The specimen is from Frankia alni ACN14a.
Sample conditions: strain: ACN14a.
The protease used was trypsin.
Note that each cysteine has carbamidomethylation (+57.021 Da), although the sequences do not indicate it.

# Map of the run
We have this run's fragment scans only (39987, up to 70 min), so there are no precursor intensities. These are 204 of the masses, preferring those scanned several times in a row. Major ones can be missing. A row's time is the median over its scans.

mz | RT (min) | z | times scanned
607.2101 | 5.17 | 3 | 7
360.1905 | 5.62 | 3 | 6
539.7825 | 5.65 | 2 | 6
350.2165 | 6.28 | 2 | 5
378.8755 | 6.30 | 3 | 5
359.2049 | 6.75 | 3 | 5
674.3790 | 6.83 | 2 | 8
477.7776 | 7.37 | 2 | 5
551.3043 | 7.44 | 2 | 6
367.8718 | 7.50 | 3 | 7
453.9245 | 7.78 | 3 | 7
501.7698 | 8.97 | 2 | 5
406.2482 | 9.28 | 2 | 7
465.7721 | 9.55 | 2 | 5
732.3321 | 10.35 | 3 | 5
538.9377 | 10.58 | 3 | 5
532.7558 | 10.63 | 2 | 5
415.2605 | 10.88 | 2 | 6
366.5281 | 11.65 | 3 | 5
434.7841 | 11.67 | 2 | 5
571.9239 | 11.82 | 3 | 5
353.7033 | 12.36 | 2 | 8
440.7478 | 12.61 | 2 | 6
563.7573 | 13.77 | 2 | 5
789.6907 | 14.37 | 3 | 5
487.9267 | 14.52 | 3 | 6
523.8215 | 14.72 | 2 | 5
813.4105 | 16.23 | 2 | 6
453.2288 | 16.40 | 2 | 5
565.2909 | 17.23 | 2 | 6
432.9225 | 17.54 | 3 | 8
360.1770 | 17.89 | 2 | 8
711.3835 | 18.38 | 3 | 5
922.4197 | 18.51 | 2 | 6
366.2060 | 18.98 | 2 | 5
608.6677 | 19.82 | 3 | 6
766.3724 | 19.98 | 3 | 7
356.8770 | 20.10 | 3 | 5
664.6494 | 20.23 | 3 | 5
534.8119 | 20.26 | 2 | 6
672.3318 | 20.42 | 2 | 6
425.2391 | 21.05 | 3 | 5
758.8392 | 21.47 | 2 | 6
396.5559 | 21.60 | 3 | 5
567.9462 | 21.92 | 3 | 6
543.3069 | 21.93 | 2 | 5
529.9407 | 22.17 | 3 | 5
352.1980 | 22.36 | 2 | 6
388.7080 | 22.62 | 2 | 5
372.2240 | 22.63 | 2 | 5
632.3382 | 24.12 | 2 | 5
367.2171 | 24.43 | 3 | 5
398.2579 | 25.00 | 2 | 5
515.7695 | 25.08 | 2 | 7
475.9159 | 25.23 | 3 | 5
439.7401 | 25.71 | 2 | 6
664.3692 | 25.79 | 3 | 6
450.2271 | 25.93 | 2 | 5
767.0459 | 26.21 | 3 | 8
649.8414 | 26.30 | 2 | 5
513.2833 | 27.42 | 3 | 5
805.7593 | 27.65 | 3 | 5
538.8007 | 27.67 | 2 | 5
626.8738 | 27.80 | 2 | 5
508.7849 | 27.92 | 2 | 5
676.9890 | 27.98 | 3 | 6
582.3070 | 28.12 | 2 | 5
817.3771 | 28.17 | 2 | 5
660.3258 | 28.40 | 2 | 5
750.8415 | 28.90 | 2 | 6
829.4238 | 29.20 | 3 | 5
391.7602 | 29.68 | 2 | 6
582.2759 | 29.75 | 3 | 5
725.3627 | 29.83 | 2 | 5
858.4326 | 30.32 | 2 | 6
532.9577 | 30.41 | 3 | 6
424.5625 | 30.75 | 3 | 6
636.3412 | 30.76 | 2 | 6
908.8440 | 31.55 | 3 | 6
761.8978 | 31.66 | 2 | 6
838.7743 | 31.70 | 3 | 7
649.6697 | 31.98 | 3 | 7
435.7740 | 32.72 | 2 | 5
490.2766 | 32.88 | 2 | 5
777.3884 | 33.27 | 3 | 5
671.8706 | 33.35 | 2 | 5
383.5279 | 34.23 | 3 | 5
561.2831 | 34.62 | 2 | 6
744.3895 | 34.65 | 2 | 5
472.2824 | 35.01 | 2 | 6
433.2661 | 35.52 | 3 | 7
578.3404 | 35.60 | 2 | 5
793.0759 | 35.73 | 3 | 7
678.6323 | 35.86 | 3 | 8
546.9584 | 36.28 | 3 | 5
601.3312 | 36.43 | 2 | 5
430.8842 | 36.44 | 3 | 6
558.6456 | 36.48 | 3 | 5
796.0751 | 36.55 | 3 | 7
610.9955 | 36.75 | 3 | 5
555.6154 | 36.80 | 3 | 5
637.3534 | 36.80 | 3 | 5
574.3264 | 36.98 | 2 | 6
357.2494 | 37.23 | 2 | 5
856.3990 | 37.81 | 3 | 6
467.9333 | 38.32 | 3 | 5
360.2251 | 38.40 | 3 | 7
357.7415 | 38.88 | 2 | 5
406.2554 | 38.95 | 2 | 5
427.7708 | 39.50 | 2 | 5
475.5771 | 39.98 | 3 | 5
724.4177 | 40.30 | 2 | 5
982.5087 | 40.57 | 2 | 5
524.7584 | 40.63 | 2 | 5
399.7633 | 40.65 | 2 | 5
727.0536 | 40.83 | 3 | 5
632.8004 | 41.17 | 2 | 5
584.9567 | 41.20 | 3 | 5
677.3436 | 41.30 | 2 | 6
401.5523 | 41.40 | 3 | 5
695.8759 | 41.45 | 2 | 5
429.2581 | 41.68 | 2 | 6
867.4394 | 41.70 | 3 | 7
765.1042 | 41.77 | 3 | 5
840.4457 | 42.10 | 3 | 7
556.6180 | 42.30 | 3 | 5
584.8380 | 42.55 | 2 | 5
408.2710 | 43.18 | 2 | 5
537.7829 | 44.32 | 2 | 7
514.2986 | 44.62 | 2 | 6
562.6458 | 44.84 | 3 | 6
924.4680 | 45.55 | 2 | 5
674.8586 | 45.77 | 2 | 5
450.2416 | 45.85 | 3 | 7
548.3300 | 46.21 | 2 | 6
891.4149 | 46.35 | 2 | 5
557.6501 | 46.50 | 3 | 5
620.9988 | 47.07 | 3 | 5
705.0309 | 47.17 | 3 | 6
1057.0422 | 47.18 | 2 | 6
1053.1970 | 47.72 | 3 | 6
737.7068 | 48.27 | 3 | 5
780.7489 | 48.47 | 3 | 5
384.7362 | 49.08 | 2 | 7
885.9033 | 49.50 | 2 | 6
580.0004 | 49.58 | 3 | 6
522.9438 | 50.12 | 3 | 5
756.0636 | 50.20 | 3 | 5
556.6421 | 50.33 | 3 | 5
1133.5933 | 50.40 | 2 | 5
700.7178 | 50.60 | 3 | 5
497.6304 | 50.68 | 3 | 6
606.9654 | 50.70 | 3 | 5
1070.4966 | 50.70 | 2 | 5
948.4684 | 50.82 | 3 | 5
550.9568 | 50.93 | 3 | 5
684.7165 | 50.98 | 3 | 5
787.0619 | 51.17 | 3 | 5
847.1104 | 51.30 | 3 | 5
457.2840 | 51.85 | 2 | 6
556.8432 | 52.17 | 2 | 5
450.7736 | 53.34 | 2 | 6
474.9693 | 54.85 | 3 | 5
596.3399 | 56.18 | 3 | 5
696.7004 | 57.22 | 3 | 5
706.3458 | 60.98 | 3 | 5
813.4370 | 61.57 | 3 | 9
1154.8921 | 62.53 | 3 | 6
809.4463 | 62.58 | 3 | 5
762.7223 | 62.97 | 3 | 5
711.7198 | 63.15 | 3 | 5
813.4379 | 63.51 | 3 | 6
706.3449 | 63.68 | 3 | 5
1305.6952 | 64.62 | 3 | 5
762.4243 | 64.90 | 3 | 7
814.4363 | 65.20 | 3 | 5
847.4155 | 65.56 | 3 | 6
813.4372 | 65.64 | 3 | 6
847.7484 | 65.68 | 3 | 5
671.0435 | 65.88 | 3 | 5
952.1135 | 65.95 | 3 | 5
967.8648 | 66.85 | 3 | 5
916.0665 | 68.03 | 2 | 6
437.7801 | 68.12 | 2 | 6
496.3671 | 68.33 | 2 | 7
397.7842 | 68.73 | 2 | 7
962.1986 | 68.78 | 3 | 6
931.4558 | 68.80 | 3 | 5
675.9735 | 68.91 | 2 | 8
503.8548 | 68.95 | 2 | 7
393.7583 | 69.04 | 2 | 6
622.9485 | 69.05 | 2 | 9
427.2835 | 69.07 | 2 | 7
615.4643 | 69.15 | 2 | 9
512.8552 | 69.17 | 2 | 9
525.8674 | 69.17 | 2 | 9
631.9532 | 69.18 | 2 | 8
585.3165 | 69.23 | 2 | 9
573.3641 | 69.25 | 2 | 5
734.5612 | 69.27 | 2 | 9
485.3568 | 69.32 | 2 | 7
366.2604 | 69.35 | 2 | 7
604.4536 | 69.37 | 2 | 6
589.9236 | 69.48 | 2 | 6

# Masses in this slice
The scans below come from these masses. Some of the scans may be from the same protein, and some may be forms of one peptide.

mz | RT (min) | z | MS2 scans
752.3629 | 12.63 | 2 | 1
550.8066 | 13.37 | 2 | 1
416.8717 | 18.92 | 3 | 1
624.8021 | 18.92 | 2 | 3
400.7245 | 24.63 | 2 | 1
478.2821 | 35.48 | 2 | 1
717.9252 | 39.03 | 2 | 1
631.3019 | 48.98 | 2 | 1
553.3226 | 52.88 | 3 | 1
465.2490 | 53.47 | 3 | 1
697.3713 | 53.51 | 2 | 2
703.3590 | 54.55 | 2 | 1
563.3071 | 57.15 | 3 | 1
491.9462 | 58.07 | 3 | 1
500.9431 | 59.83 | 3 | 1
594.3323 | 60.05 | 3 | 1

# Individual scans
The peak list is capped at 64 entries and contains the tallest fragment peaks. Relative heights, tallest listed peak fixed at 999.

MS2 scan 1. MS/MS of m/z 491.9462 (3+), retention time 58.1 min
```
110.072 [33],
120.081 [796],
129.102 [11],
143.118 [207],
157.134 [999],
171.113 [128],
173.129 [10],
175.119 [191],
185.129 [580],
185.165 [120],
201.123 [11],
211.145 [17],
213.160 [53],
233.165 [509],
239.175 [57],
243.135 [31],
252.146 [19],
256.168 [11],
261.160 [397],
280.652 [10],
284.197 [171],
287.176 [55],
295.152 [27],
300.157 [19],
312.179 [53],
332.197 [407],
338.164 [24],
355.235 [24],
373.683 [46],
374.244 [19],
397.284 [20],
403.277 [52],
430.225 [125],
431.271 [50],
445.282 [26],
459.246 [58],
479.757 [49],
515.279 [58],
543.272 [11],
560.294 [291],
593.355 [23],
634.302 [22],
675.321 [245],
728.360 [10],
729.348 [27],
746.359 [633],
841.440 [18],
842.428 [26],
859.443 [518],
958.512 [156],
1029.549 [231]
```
Ions assigned:
175.12	y1 +R
312.18	y2 +H
459.25	y3 +F
560.29	y4 +T
280.65	y4++
675.32	y5 +D
338.16	y5++
746.36	y6 +A
373.68	y6++
859.44	y7 +I
430.23	y7++
958.51	y8 +V
479.76	y8++
1029.55	y9 +A
515.28	y9++
185.13	b2 +AL
332.20	b3 +F
445.28	b4 +L
295.15	y2-NH3
543.27	y4-NH3
841.44	y7-H2O
157.13	a2
143.12	int AV-CO
171.11	int AV
185.17	int VI-CO
213.16	int VI
233.17	int LF-CO
261.16	int LF
284.20	int LAV
300.16	int IAD
355.24	int AVIA
374.24	int LFL
397.28	int LAVI
110.07	Imm-H
120.08	Imm-F
Hits:
- ALFLAVIADTFHR, probability 0.99
From: TetR-family transcriptional regulator (FRAAL2092, Q0RNZ4)

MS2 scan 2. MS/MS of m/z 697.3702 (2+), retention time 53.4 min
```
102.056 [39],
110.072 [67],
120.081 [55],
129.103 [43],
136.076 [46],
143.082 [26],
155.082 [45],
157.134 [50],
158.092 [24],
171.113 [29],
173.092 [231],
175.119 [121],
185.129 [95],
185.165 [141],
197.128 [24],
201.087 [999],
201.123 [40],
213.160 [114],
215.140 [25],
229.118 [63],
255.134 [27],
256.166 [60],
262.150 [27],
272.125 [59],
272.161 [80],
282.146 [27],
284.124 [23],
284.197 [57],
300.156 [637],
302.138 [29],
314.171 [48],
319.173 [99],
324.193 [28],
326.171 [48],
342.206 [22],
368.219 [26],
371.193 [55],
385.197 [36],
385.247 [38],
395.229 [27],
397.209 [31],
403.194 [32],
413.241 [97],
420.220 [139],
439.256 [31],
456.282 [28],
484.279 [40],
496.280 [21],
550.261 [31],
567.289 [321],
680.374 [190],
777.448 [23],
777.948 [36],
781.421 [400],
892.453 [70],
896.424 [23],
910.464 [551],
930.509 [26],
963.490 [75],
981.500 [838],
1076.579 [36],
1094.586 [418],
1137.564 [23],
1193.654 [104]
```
Ions assigned:
175.12	y1 +R
262.15	y2 +S
319.17	y3 +G
420.22	y4 +T
567.29	y5 +F
680.37	y6 +L
781.42	y7 +T
910.46	y8 +E
981.50	y9 +A
1094.59	y10 +L
1193.65	y11 +V
201.09	b2 +AE
300.16	b3 +V
413.24	b4 +L
484.28	b5 +A
158.09	y1-NH3
403.19	y4-NH3
550.26	y5-NH3
892.45	y8-H2O
963.49	y9-H2O
1076.58	y10-H2O
282.15	b3-H2O
395.23	b4-H2O
173.09	a2
272.16	a3
385.25	a4
456.28	a5
157.13	int LA-CO
185.13	int LA
185.17	int VL-CO
197.13	int TL-H2O
201.12	int EV-CO
213.16	int VL
215.14	int TL
229.12	int EV
284.12	int AET-H2O
284.20	int VLA
302.14	int AET
314.17	int LAE
324.19	int EVL-H2O
342.21	int EVL
102.06	Imm-E
120.08	Imm-F
Hits:
- AEVLAETLFTGSR, probability 0.99
From: Uncharacterized protein (FRAAL6041, Q0RD09)

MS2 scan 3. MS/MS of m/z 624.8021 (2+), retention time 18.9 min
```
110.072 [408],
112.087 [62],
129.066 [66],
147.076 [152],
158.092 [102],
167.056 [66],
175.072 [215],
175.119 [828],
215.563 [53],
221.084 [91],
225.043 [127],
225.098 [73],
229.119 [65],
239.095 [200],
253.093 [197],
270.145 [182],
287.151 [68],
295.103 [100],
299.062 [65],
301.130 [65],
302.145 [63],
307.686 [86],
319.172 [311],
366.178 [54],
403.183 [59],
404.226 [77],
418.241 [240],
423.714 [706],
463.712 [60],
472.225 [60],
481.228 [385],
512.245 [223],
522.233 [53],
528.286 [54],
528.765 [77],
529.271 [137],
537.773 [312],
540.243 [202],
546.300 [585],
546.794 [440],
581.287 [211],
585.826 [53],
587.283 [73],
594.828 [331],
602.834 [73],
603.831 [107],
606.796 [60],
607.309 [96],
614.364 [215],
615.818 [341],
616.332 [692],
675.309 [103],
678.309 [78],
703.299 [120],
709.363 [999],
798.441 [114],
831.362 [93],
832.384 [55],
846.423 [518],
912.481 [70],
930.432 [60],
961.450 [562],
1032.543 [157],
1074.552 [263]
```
Ions assigned:
175.12	y1 +R
319.17	y3 +GS
418.24	y4 +V
546.30	y5 +Q
709.36	y6 +Y
846.42	y7 +H
423.71	y7++
961.45	y8 +D
481.23	y8++
537.77	y9++ +I
581.29	y10++ +S
175.07	b2 +SS
403.18	b4 +ID
540.24	b5 +H
703.30	b6 +Y
831.36	b7 +Q
930.43	b8 +V
158.09	y1-NH3
302.15	y3-NH3
528.29	y5-H2O
529.27	y5-NH3
472.23	y8-H2O++
528.77	y9-H2O++
270.15	b3-H2O
522.23	b5-H2O
147.08	a2
512.25	a5
675.31	a6
225.10	int DH-CO
229.12	int ID
253.09	int DH
301.13	int HY
366.18	int IDH
110.07	Imm-H
112.09	Imm-R-NH3
Hits:
- SSIDHYQVGSR, probability 0.99
From: Uncharacterized protein (FRAAL6041, Q0RD09)

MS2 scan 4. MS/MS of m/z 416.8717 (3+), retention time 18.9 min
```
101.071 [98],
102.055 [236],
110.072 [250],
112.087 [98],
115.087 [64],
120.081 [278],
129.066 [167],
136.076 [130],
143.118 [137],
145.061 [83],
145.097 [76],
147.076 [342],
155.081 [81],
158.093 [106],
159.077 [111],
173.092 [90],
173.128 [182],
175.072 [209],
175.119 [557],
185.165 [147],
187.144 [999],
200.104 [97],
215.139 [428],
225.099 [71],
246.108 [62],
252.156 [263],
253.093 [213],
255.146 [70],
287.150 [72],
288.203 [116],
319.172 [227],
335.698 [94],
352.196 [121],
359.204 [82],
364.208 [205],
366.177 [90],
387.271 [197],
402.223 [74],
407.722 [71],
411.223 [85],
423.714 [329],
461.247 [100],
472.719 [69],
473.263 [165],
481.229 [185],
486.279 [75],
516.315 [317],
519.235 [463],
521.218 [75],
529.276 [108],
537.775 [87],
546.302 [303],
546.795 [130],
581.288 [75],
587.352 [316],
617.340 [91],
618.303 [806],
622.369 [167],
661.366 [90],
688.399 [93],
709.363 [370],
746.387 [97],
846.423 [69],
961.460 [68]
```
Same neutral mass as scan 3, in a different charge state and at about the same time. Shared peaks include that scan's y5, y6, y7, y7++, y8, y8++, y9++ and y10++.
Ions assigned:
175.12	y1 +R
319.17	y3 +GS
546.30	y5 +QV
709.36	y6 +Y
846.42	y7 +H
423.71	y7++
961.46	y8 +D
481.23	y8++
537.78	y9++ +I
581.29	y10++ +S
175.07	b2 +SS
158.09	y1-NH3
529.28	y5-NH3
472.72	y8-NH3++
147.08	a2
366.18	int IDH
101.07	Imm-Q
110.07	Imm-H
112.09	Imm-R-NH3
136.08	Imm-Y
Hits:
- SSIDHYQVGSR, probability 0.99
From: Uncharacterized protein (FRAAL6041, Q0RD09)
Likely also present: SGTAEVLR, 2+, precursor 416.73. Ions: b2 145.06, b3 246.11, y2 288.20, y3 387.27, y4 516.32, y5 587.35, y6 688.40

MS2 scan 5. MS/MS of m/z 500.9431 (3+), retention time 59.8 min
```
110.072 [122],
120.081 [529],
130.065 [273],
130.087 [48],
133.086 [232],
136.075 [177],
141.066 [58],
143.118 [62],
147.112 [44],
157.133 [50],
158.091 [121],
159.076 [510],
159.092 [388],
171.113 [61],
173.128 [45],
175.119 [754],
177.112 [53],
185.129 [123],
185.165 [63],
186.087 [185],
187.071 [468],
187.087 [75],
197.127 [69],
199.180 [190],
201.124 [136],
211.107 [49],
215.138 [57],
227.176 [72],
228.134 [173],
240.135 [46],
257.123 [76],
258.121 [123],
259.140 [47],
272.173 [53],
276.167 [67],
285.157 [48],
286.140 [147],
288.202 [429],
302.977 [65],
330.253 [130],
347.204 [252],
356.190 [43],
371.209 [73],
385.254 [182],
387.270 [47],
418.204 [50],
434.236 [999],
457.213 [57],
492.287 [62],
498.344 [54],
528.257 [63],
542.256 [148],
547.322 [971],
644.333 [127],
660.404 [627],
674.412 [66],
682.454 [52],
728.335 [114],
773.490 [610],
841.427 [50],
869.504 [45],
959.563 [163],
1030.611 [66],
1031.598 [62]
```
Ions assigned:
175.12	y1 +R
276.17	y2 +T
347.20	y3 +A
434.24	y4 +S
547.32	y5 +L
660.40	y6 +L
773.49	y7 +L
959.56	y8 +W
1030.61	y9 +A
187.07	b2 +DA
286.14	b3 +V
542.26	b6 +GQA
728.34	b7 +W
841.43	b8 +L
158.09	y1-NH3
259.14	y2-NH3
159.08	a2
143.12	int AV-CO
171.11	int AV
173.13	int LS-CO
186.09	int GQ
199.18	int LL-CO
201.12	int LS
227.18	int LL
228.13	int AVG
257.12	int GQA
285.16	int VGQ
371.21	int AWL
159.09	Imm-W
Hits:
- DAVGQAWLLLSATR, probability 0.99
From: Luciferase-like domain-containing protein (FRAAL2070, Q0RP16)

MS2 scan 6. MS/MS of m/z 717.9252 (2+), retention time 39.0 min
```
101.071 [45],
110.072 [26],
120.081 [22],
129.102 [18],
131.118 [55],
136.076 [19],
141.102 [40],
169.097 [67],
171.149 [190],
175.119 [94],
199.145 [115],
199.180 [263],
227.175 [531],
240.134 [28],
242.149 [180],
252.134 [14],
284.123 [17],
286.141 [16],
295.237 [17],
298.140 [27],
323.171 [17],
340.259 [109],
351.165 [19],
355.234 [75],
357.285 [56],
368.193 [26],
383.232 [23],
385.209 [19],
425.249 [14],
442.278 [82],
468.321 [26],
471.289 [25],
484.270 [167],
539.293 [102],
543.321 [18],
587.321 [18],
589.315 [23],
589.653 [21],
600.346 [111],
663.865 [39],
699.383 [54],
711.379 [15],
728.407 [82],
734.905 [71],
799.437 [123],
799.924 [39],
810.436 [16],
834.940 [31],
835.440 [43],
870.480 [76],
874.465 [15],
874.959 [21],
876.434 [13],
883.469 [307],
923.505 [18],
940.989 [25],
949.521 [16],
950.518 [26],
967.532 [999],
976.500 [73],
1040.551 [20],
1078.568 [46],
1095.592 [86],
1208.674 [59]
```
Ions assigned:
175.12	y1 +R
442.28	y4 +PAV
543.32	y5 +T
600.35	y6 +G
728.41	y7 +Q
799.44	y8 +A
870.48	y9 +A
967.53	y10 +P
484.27	y10++
1095.59	y11 +Q
1208.67	y12 +L
227.18	b2 +IL
340.26	b3 +L
468.32	b4 +Q
425.25	y4-NH3
711.38	y7-NH3
949.52	y10-H2O
1078.57	y11-NH3
539.29	y11-H2O++
199.18	a2
141.10	int PA-CO
169.10	int PA
240.13	int PAA
242.15	int LQ
355.23	int LLQ
368.19	int QPAA
101.07	Imm-Q
Hits:
- ILLQPAAQGTPAVR, probability 0.99
From: HNH nuclease domain-containing protein (FRAAL3328, Q0RKI6)

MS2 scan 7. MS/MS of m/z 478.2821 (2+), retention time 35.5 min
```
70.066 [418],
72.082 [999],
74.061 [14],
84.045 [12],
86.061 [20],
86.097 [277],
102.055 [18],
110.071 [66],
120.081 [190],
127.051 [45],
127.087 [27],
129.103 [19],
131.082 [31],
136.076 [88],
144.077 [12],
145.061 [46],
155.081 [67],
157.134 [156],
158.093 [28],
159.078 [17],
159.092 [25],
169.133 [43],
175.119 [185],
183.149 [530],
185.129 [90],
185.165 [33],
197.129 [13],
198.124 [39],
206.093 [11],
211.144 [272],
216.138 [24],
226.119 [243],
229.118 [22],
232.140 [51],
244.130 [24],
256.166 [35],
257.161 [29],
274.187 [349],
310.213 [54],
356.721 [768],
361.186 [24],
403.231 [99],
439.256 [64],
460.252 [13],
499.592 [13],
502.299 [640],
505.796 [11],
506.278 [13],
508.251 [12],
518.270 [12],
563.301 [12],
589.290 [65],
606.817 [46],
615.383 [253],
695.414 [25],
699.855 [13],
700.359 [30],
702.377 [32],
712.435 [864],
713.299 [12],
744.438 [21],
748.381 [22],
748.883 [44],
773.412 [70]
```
Ions assigned:
175.12	y1 +R
274.19	y2 +V
403.23	y3 +E
502.30	y4 +V
615.38	y5 +I
712.44	y6 +P
356.72	y6++
145.06	b2 +GS
244.13	b3 +V
158.09	y1-NH3
257.16	y2-NH3
695.41	y6-NH3
127.05	b2-H2O
226.12	b3-H2O
169.13	int VP-CO
183.15	int PI-CO
197.13	int VP
211.14	int PI
229.12	int VE
310.21	int VPI
439.26	int PIVE
70.07	Imm-P
72.08	Imm-V
84.05	Imm-E-H2O
86.10	Imm-L/I
102.06	Imm-E
Hits:
- GSVPIVEVR, probability 0.99
From: Uncharacterized protein (FRAAL6041, Q0RD09)
Likely also present: ALAIEADVR, 2+, precursor 479.27. Ions: b2 185.13, b3 256.17, y4 460.25, y5 589.29, y6 702.38, y7 773.41

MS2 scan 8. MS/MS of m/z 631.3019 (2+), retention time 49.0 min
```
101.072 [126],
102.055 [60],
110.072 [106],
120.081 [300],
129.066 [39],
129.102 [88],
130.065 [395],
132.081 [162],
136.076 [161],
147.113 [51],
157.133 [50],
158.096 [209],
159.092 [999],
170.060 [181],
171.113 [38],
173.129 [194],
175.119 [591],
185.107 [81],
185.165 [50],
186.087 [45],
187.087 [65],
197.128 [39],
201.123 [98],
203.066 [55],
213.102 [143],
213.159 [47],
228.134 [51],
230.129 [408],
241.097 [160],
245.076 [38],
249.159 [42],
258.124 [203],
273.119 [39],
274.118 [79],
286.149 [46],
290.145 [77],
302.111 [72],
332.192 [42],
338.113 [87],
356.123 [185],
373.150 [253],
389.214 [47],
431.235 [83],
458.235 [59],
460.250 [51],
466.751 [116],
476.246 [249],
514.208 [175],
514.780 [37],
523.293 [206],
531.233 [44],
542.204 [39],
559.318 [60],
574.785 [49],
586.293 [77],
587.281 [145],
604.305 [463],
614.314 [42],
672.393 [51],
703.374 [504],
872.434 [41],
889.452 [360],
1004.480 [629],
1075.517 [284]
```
Ions assigned:
175.12	y1 +R
290.15	y2 +D
389.21	y3 +V
476.25	y4 +S
604.31	y5 +Q
703.37	y6 +V
889.45	y7 +W
1004.48	y8 +D
1075.52	y9 +A
258.12	b2 +WA
373.15	b3 +D
273.12	y2-NH3
458.24	y4-H2O
586.29	y5-H2O
587.28	y5-NH3
872.43	y7-NH3
230.13	a2
228.13	int VQ
274.12	int DW-CO
302.11	int DW
101.07	Imm-Q
159.09	Imm-W
Hits:
- WADWVQSVDR, probability 0.99
From: Pyridoxal phosphate homeostasis protein (FRAAL2202, Q0RNN5)

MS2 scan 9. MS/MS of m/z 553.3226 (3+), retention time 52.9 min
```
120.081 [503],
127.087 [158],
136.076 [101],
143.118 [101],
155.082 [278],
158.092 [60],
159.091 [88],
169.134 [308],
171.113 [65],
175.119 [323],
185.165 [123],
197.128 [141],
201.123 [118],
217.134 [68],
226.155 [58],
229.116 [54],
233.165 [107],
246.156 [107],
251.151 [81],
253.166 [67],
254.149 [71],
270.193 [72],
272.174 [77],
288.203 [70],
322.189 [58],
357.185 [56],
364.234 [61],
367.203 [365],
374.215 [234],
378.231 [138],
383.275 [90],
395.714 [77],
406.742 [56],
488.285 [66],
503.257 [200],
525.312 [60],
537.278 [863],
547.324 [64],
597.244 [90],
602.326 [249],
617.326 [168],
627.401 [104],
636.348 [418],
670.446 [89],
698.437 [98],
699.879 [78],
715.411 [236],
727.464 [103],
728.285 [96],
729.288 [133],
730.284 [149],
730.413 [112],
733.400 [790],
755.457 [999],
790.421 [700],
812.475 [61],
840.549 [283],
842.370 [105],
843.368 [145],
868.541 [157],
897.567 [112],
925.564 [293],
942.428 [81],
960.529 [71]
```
Ions assigned:
175.12	y1 +R
246.16	y2 +A
374.22	y3 +Q
537.28	y4 +Y
636.35	y5 +V
733.40	y6 +P
367.20	y6++
790.42	y7 +G
395.71	y7++
960.53	y9 +GL
270.19	b2 +LR
383.28	b3 +I
627.40	b5 +PF
698.44	b6 +A
755.46	b7 +G
378.23	b7++
868.54	b8 +L
925.56	b9 +G
158.09	y1-NH3
357.19	y3-NH3
253.17	b2-NH3
127.09	b2-NH3++
727.46	a7
840.55	a8
897.57	a9
547.32	p-H2O+++
143.12	int GL-CO
155.08	int GP
169.13	int PV-CO
171.11	int GL
197.13	int PV
254.15	int GPV
120.08	Imm-F
136.08	Imm-Y
Hits:
- LRIPFAGLGPVYQAR, probability 0.99
From: Uncharacterized protein (FRAAL6041, Q0RD09)
Likely also present: HLCADMLVLVEQAR, 3+, precursor 552.28. Ions: b2 251.15, y4 503.26, b5 597.24, y5 602.33, y6 715.41, b6 728.29

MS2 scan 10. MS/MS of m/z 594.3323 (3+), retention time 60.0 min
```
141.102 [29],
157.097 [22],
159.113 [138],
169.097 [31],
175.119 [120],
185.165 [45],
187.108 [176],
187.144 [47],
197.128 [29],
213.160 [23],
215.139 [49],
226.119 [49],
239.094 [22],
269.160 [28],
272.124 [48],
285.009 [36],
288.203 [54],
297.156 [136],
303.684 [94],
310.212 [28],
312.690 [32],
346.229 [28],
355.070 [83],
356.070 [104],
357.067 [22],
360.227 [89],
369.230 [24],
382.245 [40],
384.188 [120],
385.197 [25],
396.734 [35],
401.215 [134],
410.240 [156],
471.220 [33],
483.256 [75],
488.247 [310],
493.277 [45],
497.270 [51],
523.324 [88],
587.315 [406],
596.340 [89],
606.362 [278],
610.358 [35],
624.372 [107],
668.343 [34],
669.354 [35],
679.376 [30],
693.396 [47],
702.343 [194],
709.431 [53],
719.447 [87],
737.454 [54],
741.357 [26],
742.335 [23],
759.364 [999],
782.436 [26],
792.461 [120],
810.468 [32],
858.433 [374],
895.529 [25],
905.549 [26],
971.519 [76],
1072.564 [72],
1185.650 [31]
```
Ions assigned:
175.12	y1 +R
401.22	y3 +PE
488.25	y4 +S
587.32	y5 +V
702.34	y6 +D
759.36	y7 +G
858.43	y8 +V
971.52	y9 +L
1072.56	y10 +T
1185.65	y11 +L
187.11	b2 +VS
483.26	b6
596.34	b7 +I
709.43	b8 +L
810.47	b9 +T
384.19	y3-NH3
471.22	y4-NH3
741.36	y7-H2O
742.34	y7-NH3
169.10	b2-H2O
792.46	b9-H2O
905.55	b10-H2O
159.11	a2
157.10	int VG
185.17	int LV-CO
187.14	int LT-CO
197.13	int LT-H2O
213.16	int LV
215.14	int LT
226.12	int PAG
272.12	int VGD
297.16	int PAGA
410.24	int PAGAI
523.32	int PAGAIL
Hits:
- VSPAGAILTLVGDVSPER, probability 0.99
From: Uncharacterized protein (FRAAL6041, Q0RD09)

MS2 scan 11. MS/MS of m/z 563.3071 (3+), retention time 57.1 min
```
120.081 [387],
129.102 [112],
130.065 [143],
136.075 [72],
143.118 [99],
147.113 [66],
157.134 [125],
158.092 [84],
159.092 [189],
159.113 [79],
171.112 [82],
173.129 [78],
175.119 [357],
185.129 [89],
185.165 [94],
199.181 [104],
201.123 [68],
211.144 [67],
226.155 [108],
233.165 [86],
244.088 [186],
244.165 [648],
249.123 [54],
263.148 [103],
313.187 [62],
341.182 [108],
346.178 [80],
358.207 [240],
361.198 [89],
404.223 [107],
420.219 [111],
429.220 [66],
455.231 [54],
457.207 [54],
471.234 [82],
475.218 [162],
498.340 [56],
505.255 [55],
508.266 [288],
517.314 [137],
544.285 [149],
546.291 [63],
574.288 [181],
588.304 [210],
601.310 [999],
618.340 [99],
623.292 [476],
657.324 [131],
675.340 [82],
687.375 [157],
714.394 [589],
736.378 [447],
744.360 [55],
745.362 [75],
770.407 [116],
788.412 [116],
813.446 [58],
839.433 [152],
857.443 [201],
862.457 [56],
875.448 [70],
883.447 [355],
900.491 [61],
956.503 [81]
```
Ions assigned:
147.11	y1 +K
244.17	y2 +P
544.29	y4 +WN
601.31	y5 +G
714.39	y6 +I
813.45	y7 +V
900.49	y8 +S
211.14	b2 +IP
358.21	b3 +F
588.30	b5 +TE
687.38	b6 +V
788.41	b7 +T
875.45	b8 +S
129.10	y1-H2O
226.16	y2-H2O
341.18	y3-NH3
770.41	b7-H2O
857.44	b8-H2O
956.50	b9-H2O
143.12	int IG-CO
171.11	int IG
173.13	int VT-CO
201.12	int VT
249.12	int FT
346.18	int PFT
471.23	int IGWN
475.22	int PFTE
574.29	int PFTEV
120.08	Imm-F
159.09	Imm-W
Hits:
- IPFTEVTSVIGWNPK, probability 0.99
From: HNH nuclease domain-containing protein (FRAAL3328, Q0RKI6)
Likely also present: GGEFLDFWR, 2+, precursor 563.77. Ions: y1 175.12, y2 361.20, y3 508.27, y4 623.29, y5 736.38, y6 883.45

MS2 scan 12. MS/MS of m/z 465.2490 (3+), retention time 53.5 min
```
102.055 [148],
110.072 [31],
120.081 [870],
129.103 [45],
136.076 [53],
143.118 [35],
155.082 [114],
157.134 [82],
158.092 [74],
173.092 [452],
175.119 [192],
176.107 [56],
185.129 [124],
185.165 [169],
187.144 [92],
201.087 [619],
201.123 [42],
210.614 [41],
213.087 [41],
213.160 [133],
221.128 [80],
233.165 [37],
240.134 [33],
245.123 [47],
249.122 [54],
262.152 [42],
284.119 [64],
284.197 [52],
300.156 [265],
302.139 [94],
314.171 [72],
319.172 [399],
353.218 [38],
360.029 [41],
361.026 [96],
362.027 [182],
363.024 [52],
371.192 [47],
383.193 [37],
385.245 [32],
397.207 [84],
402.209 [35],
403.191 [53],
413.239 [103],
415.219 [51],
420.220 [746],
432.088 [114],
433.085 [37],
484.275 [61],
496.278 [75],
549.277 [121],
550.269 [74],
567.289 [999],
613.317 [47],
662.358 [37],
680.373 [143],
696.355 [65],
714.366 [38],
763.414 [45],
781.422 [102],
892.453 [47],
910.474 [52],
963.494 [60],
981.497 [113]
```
The same neutral mass as scan 2, at another charge and at about the same time. Recurring here: scan 2's y1, y2, y3, y4, y5, y6, y7 and y9.
Ions assigned:
175.12	y1 +R
262.15	y2 +S
319.17	y3 +G
420.22	y4 +T
210.61	y4++
567.29	y5 +F
680.37	y6 +L
781.42	y7 +T
981.50	y9 +AE
201.09	b2 +AE
300.16	b3 +V
413.24	b4 +L
484.28	b5 +A
613.32	b6 +E
714.37	b7 +T
158.09	y1-NH3
245.12	y2-NH3
402.21	y4-H2O
403.19	y4-NH3
549.28	y5-H2O
662.36	y6-H2O
763.41	y7-H2O
892.45	y8-H2O
963.49	y9-H2O
696.36	b7-H2O
173.09	a2
385.25	a4
157.13	int LA-CO
185.13	int LA
185.17	int VL-CO
213.16	int VL
221.13	int FT-CO
249.12	int FT
284.20	int VLA
314.17	int LAE
415.22	int LAET
102.06	Imm-E
120.08	Imm-F
Hits:
- AEVLAETLFTGSR, probability 0.99
From: Uncharacterized protein (FRAAL6041, Q0RD09)

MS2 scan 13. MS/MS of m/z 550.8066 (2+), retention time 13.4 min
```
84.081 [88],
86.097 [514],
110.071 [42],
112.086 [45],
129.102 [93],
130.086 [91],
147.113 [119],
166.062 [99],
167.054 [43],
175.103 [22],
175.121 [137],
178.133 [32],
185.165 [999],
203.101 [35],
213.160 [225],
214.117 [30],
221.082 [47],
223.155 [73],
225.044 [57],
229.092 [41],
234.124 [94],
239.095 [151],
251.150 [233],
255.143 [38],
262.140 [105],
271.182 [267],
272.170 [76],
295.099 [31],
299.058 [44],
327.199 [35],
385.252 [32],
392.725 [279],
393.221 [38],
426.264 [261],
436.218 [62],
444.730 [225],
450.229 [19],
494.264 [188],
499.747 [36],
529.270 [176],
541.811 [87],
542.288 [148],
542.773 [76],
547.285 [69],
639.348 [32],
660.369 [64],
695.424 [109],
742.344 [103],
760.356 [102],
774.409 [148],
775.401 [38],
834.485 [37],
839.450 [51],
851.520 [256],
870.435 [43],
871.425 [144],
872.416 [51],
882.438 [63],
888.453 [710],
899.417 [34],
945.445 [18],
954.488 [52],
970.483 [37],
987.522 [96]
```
Ions assigned:
147.11	y1 +K
262.14	y2 +D
547.29	y4 +RE
660.37	y5 +I
774.41	y6 +N
888.45	y7 +N
444.73	y7++
987.52	y8 +V
494.26	y8++
213.16	b2 +LV
327.20	b3 +N
129.10	y1-H2O
130.09	y1-NH3
529.27	y4-H2O
870.44	y7-H2O
871.43	y7-NH3
436.22	y7-NH3++
185.17	a2
542.29	p-NH3++
214.12	int VN
229.09	int NN
84.08	Imm-K-NH3
86.10	Imm-L/I
112.09	Imm-R-NH3
Hits:
- LVNNIREDK, probability 0.99
From: Uncharacterized protein (FRAAL6041, Q0RD09)

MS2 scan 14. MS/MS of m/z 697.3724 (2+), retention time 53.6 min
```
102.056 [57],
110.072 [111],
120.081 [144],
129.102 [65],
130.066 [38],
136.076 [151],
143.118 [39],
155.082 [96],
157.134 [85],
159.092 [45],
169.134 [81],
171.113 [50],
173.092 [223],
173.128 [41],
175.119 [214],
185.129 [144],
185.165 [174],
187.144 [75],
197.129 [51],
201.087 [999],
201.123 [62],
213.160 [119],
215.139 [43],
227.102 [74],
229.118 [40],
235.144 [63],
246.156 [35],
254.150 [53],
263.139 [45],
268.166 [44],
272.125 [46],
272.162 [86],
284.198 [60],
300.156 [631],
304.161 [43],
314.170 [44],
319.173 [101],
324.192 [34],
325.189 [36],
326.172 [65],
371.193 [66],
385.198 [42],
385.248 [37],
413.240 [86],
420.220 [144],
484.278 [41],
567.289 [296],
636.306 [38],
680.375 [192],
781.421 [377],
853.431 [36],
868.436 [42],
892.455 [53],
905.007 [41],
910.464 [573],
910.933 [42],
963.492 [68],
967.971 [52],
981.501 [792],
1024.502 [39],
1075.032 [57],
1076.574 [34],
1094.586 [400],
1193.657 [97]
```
The same precursor as scan 2 and at about the same time. Recurring here: that scan's y4, y5, y6, y7, y8, y9, y10 and y11.
Ions assigned:
175.12	y1 +R
319.17	y3 +GS
420.22	y4 +T
567.29	y5 +F
680.38	y6 +L
781.42	y7 +T
910.46	y8 +E
981.50	y9 +A
1094.59	y10 +L
1193.66	y11 +V
201.09	b2 +AE
300.16	b3 +V
413.24	b4 +L
484.28	b5 +A
892.46	y8-H2O
963.49	y9-H2O
1076.57	y10-H2O
173.09	a2
272.16	a3
385.25	a4
157.13	int LA-CO
185.13	int LA
185.17	int VL-CO
187.14	int TL-CO
197.13	int TL-H2O
201.12	int EV-CO
213.16	int VL
215.14	int TL
229.12	int EV
284.20	int VLA
314.17	int LAE
102.06	Imm-E
120.08	Imm-F
Hits:
- AEVLAETLFTGSR, probability 0.99
From: Uncharacterized protein (FRAAL6041, Q0RD09)

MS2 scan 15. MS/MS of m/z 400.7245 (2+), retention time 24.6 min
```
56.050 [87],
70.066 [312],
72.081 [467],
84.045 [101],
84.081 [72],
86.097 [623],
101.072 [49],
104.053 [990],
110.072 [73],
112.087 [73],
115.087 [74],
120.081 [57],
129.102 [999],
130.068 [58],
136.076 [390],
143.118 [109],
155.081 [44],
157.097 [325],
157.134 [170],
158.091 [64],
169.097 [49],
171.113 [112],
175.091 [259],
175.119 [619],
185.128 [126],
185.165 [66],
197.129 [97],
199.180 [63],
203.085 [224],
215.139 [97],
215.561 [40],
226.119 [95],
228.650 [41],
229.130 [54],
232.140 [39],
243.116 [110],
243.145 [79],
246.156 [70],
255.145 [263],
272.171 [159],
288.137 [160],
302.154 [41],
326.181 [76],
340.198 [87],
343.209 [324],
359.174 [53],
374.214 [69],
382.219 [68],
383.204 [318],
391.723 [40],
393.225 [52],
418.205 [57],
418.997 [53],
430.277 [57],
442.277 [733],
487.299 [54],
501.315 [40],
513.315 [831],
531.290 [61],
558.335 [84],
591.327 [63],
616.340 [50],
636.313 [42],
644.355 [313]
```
Ions assigned:
175.12	y1 +R
272.17	y2 +P
343.21	y3 +A
442.28	y4 +V
513.32	y5 +A
644.36	y6 +M
157.10	b2 +GV
288.14	b3 +M
359.17	b4 +A
158.09	y1-NH3
255.15	y2-NH3
326.18	y3-NH3
129.10	a2
391.72	p-H2O++
143.12	int AV-CO
169.10	int AP
171.11	int AV
175.09	int MA-CO
203.09	int MA
302.15	int VMA
70.07	Imm-P
72.08	Imm-V
104.05	Imm-M
112.09	Imm-R-NH3
Hits:
- GVMAVAPR, probability 0.99
From: Pyridoxal phosphate homeostasis protein (FRAAL2202, Q0RNN5)

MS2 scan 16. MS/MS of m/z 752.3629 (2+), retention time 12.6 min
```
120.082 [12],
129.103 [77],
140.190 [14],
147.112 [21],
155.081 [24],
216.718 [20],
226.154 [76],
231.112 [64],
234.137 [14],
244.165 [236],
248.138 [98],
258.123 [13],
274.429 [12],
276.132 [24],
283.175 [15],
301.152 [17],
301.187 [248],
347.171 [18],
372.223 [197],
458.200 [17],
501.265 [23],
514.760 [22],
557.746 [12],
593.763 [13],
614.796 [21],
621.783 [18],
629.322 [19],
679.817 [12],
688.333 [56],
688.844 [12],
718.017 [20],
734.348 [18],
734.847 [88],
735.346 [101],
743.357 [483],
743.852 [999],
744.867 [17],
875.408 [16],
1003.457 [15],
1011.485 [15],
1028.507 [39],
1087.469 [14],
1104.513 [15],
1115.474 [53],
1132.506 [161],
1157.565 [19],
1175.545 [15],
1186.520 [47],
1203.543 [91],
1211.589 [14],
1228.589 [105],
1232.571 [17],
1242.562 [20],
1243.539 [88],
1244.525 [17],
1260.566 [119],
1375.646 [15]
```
Ions assigned:
147.11	y1 +K
244.17	y2 +P
301.19	y3 +G
372.22	y4 +A
501.27	y5 +E
629.32	y6 +Q
1028.51	y9 +NRE
514.76	y9++
1157.57	y10 +E
1228.59	y11 +A
614.80	y11++
1375.65	y12 +F
688.33	y12++
276.13	b2 +QF
347.17	b3 +A
875.41	b7
1003.46	b8 +Q
1132.51	b9 +E
1203.54	b10 +A
1260.57	b11 +G
129.10	y1-H2O
226.15	y2-H2O
283.18	y3-H2O
1011.49	y9-NH3
679.82	y12-NH3++
258.12	b2-H2O
458.20	b4-H2O
1115.47	b9-NH3
557.75	b9-H2O++
1186.52	b10-NH3
593.76	b10-NH3++
1242.56	b11-H2O
1243.54	b11-NH3
621.78	b11-H2O++
248.14	a2
1175.55	a10
1232.57	a11
743.36	p-H2O++
743.85	p-NH3++
155.08	int GP
120.08	Imm-F
Hits:
- QFAENREQEAGPK, probability 0.99
From: Pyridoxal phosphate homeostasis protein (FRAAL2202, Q0RNN5)

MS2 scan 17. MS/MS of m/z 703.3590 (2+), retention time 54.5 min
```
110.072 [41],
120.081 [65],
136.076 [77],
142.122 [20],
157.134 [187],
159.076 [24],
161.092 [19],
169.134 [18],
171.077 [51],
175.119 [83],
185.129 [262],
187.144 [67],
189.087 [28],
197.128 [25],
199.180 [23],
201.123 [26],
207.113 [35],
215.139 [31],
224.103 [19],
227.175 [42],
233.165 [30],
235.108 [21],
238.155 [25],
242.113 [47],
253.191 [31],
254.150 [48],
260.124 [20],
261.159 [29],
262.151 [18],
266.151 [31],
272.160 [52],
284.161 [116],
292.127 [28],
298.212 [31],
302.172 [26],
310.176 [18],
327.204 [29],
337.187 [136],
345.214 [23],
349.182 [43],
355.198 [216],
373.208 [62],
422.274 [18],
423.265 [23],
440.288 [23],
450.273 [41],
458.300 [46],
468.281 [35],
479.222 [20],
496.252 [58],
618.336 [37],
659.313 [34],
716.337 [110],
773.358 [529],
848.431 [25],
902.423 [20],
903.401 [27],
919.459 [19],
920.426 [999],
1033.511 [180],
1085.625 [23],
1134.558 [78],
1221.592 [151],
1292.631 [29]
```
Ions assigned:
175.12	y1 +R
262.15	y2 +S
349.18	y3 +S
496.25	y4 +F
659.31	y5 +Y
716.34	y6 +G
773.36	y7 +G
920.43	y8 +F
1033.51	y9 +I
1134.56	y10 +T
1221.59	y11 +S
1292.63	y12 +A
185.13	b2 +LA
272.16	b3 +S
373.21	b4 +T
479.22	y4-NH3
902.42	y8-H2O
903.40	y8-NH3
254.15	b3-H2O
355.20	b4-H2O
468.28	b5-H2O
157.13	a2
345.21	a4
159.08	int AS
161.09	int ST-CO
171.08	int ST-H2O
187.14	int TI-CO
189.09	int ST
197.13	int TI-H2O
207.11	int FS-CO
215.14	int TI
233.17	int IF-CO
235.11	int FS
242.11	int AST-H2O
260.12	int AST
261.16	int IF
284.16	int STI-H2O
302.17	int STI
120.08	Imm-F
136.08	Imm-Y
Hits:
- LASTIFGGYFSSR, probability 0.99
From: Uncharacterized protein (FRAAL6041, Q0RD09)

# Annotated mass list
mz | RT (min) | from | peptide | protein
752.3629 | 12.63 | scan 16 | QFAENREQEAGPK | Pyridoxal phosphate homeostasis protein (Q0RNN5)
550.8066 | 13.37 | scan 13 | LVNNIREDK | Uncharacterized protein (Q0RD09)
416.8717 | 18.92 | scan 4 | SSIDHYQVGSR | Uncharacterized protein (Q0RD09)
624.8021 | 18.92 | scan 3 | SSIDHYQVGSR | Uncharacterized protein (Q0RD09)
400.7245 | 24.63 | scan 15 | GVMAVAPR | Pyridoxal phosphate homeostasis protein (Q0RNN5)
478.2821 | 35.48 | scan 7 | GSVPIVEVR | Uncharacterized protein (Q0RD09)
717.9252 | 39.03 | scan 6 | ILLQPAAQGTPAVR | HNH nuclease domain-containing protein (Q0RKI6)
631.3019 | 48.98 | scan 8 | WADWVQSVDR | Pyridoxal phosphate homeostasis protein (Q0RNN5)
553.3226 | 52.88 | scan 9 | LRIPFAGLGPVYQAR | Uncharacterized protein (Q0RD09)
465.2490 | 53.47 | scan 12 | AEVLAETLFTGSR | Uncharacterized protein (Q0RD09)
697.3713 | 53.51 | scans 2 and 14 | AEVLAETLFTGSR | Uncharacterized protein (Q0RD09)
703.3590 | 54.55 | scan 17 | LASTIFGGYFSSR | Uncharacterized protein (Q0RD09)
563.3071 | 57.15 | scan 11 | IPFTEVTSVIGWNPK | HNH nuclease domain-containing protein (Q0RKI6)
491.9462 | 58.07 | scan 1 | ALFLAVIADTFHR | TetR-family transcriptional regulator (Q0RNZ4)
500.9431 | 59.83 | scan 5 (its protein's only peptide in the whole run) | DAVGQAWLLLSATR | Luciferase-like domain-containing protein (Q0RP16) (rests on one peptide)
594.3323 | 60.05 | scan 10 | VSPAGAILTLVGDVSPER | Uncharacterized protein (Q0RD09)

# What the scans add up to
- Scans 2, 3, 4, 7, 9, 10, 12, 13, 14 and 17: 7 peptides of Uncharacterized protein (FRAAL6041, Q0RD09). These scans cover residues 33-69, 190-207, 270-291 and 299-309 of its 434 residues.
- Scans 6 and 11: 2 peptides of HNH nuclease domain-containing protein (FRAAL3328, Q0RKI6). These scans cover residues 3-16 and 130-144 of its 338 residues.
- Scans 8, 15 and 16: 3 peptides of Pyridoxal phosphate homeostasis protein (FRAAL2202, Q0RNN5). These scans cover residues 82-94, 156-165 and 235-242 of its 303 residues.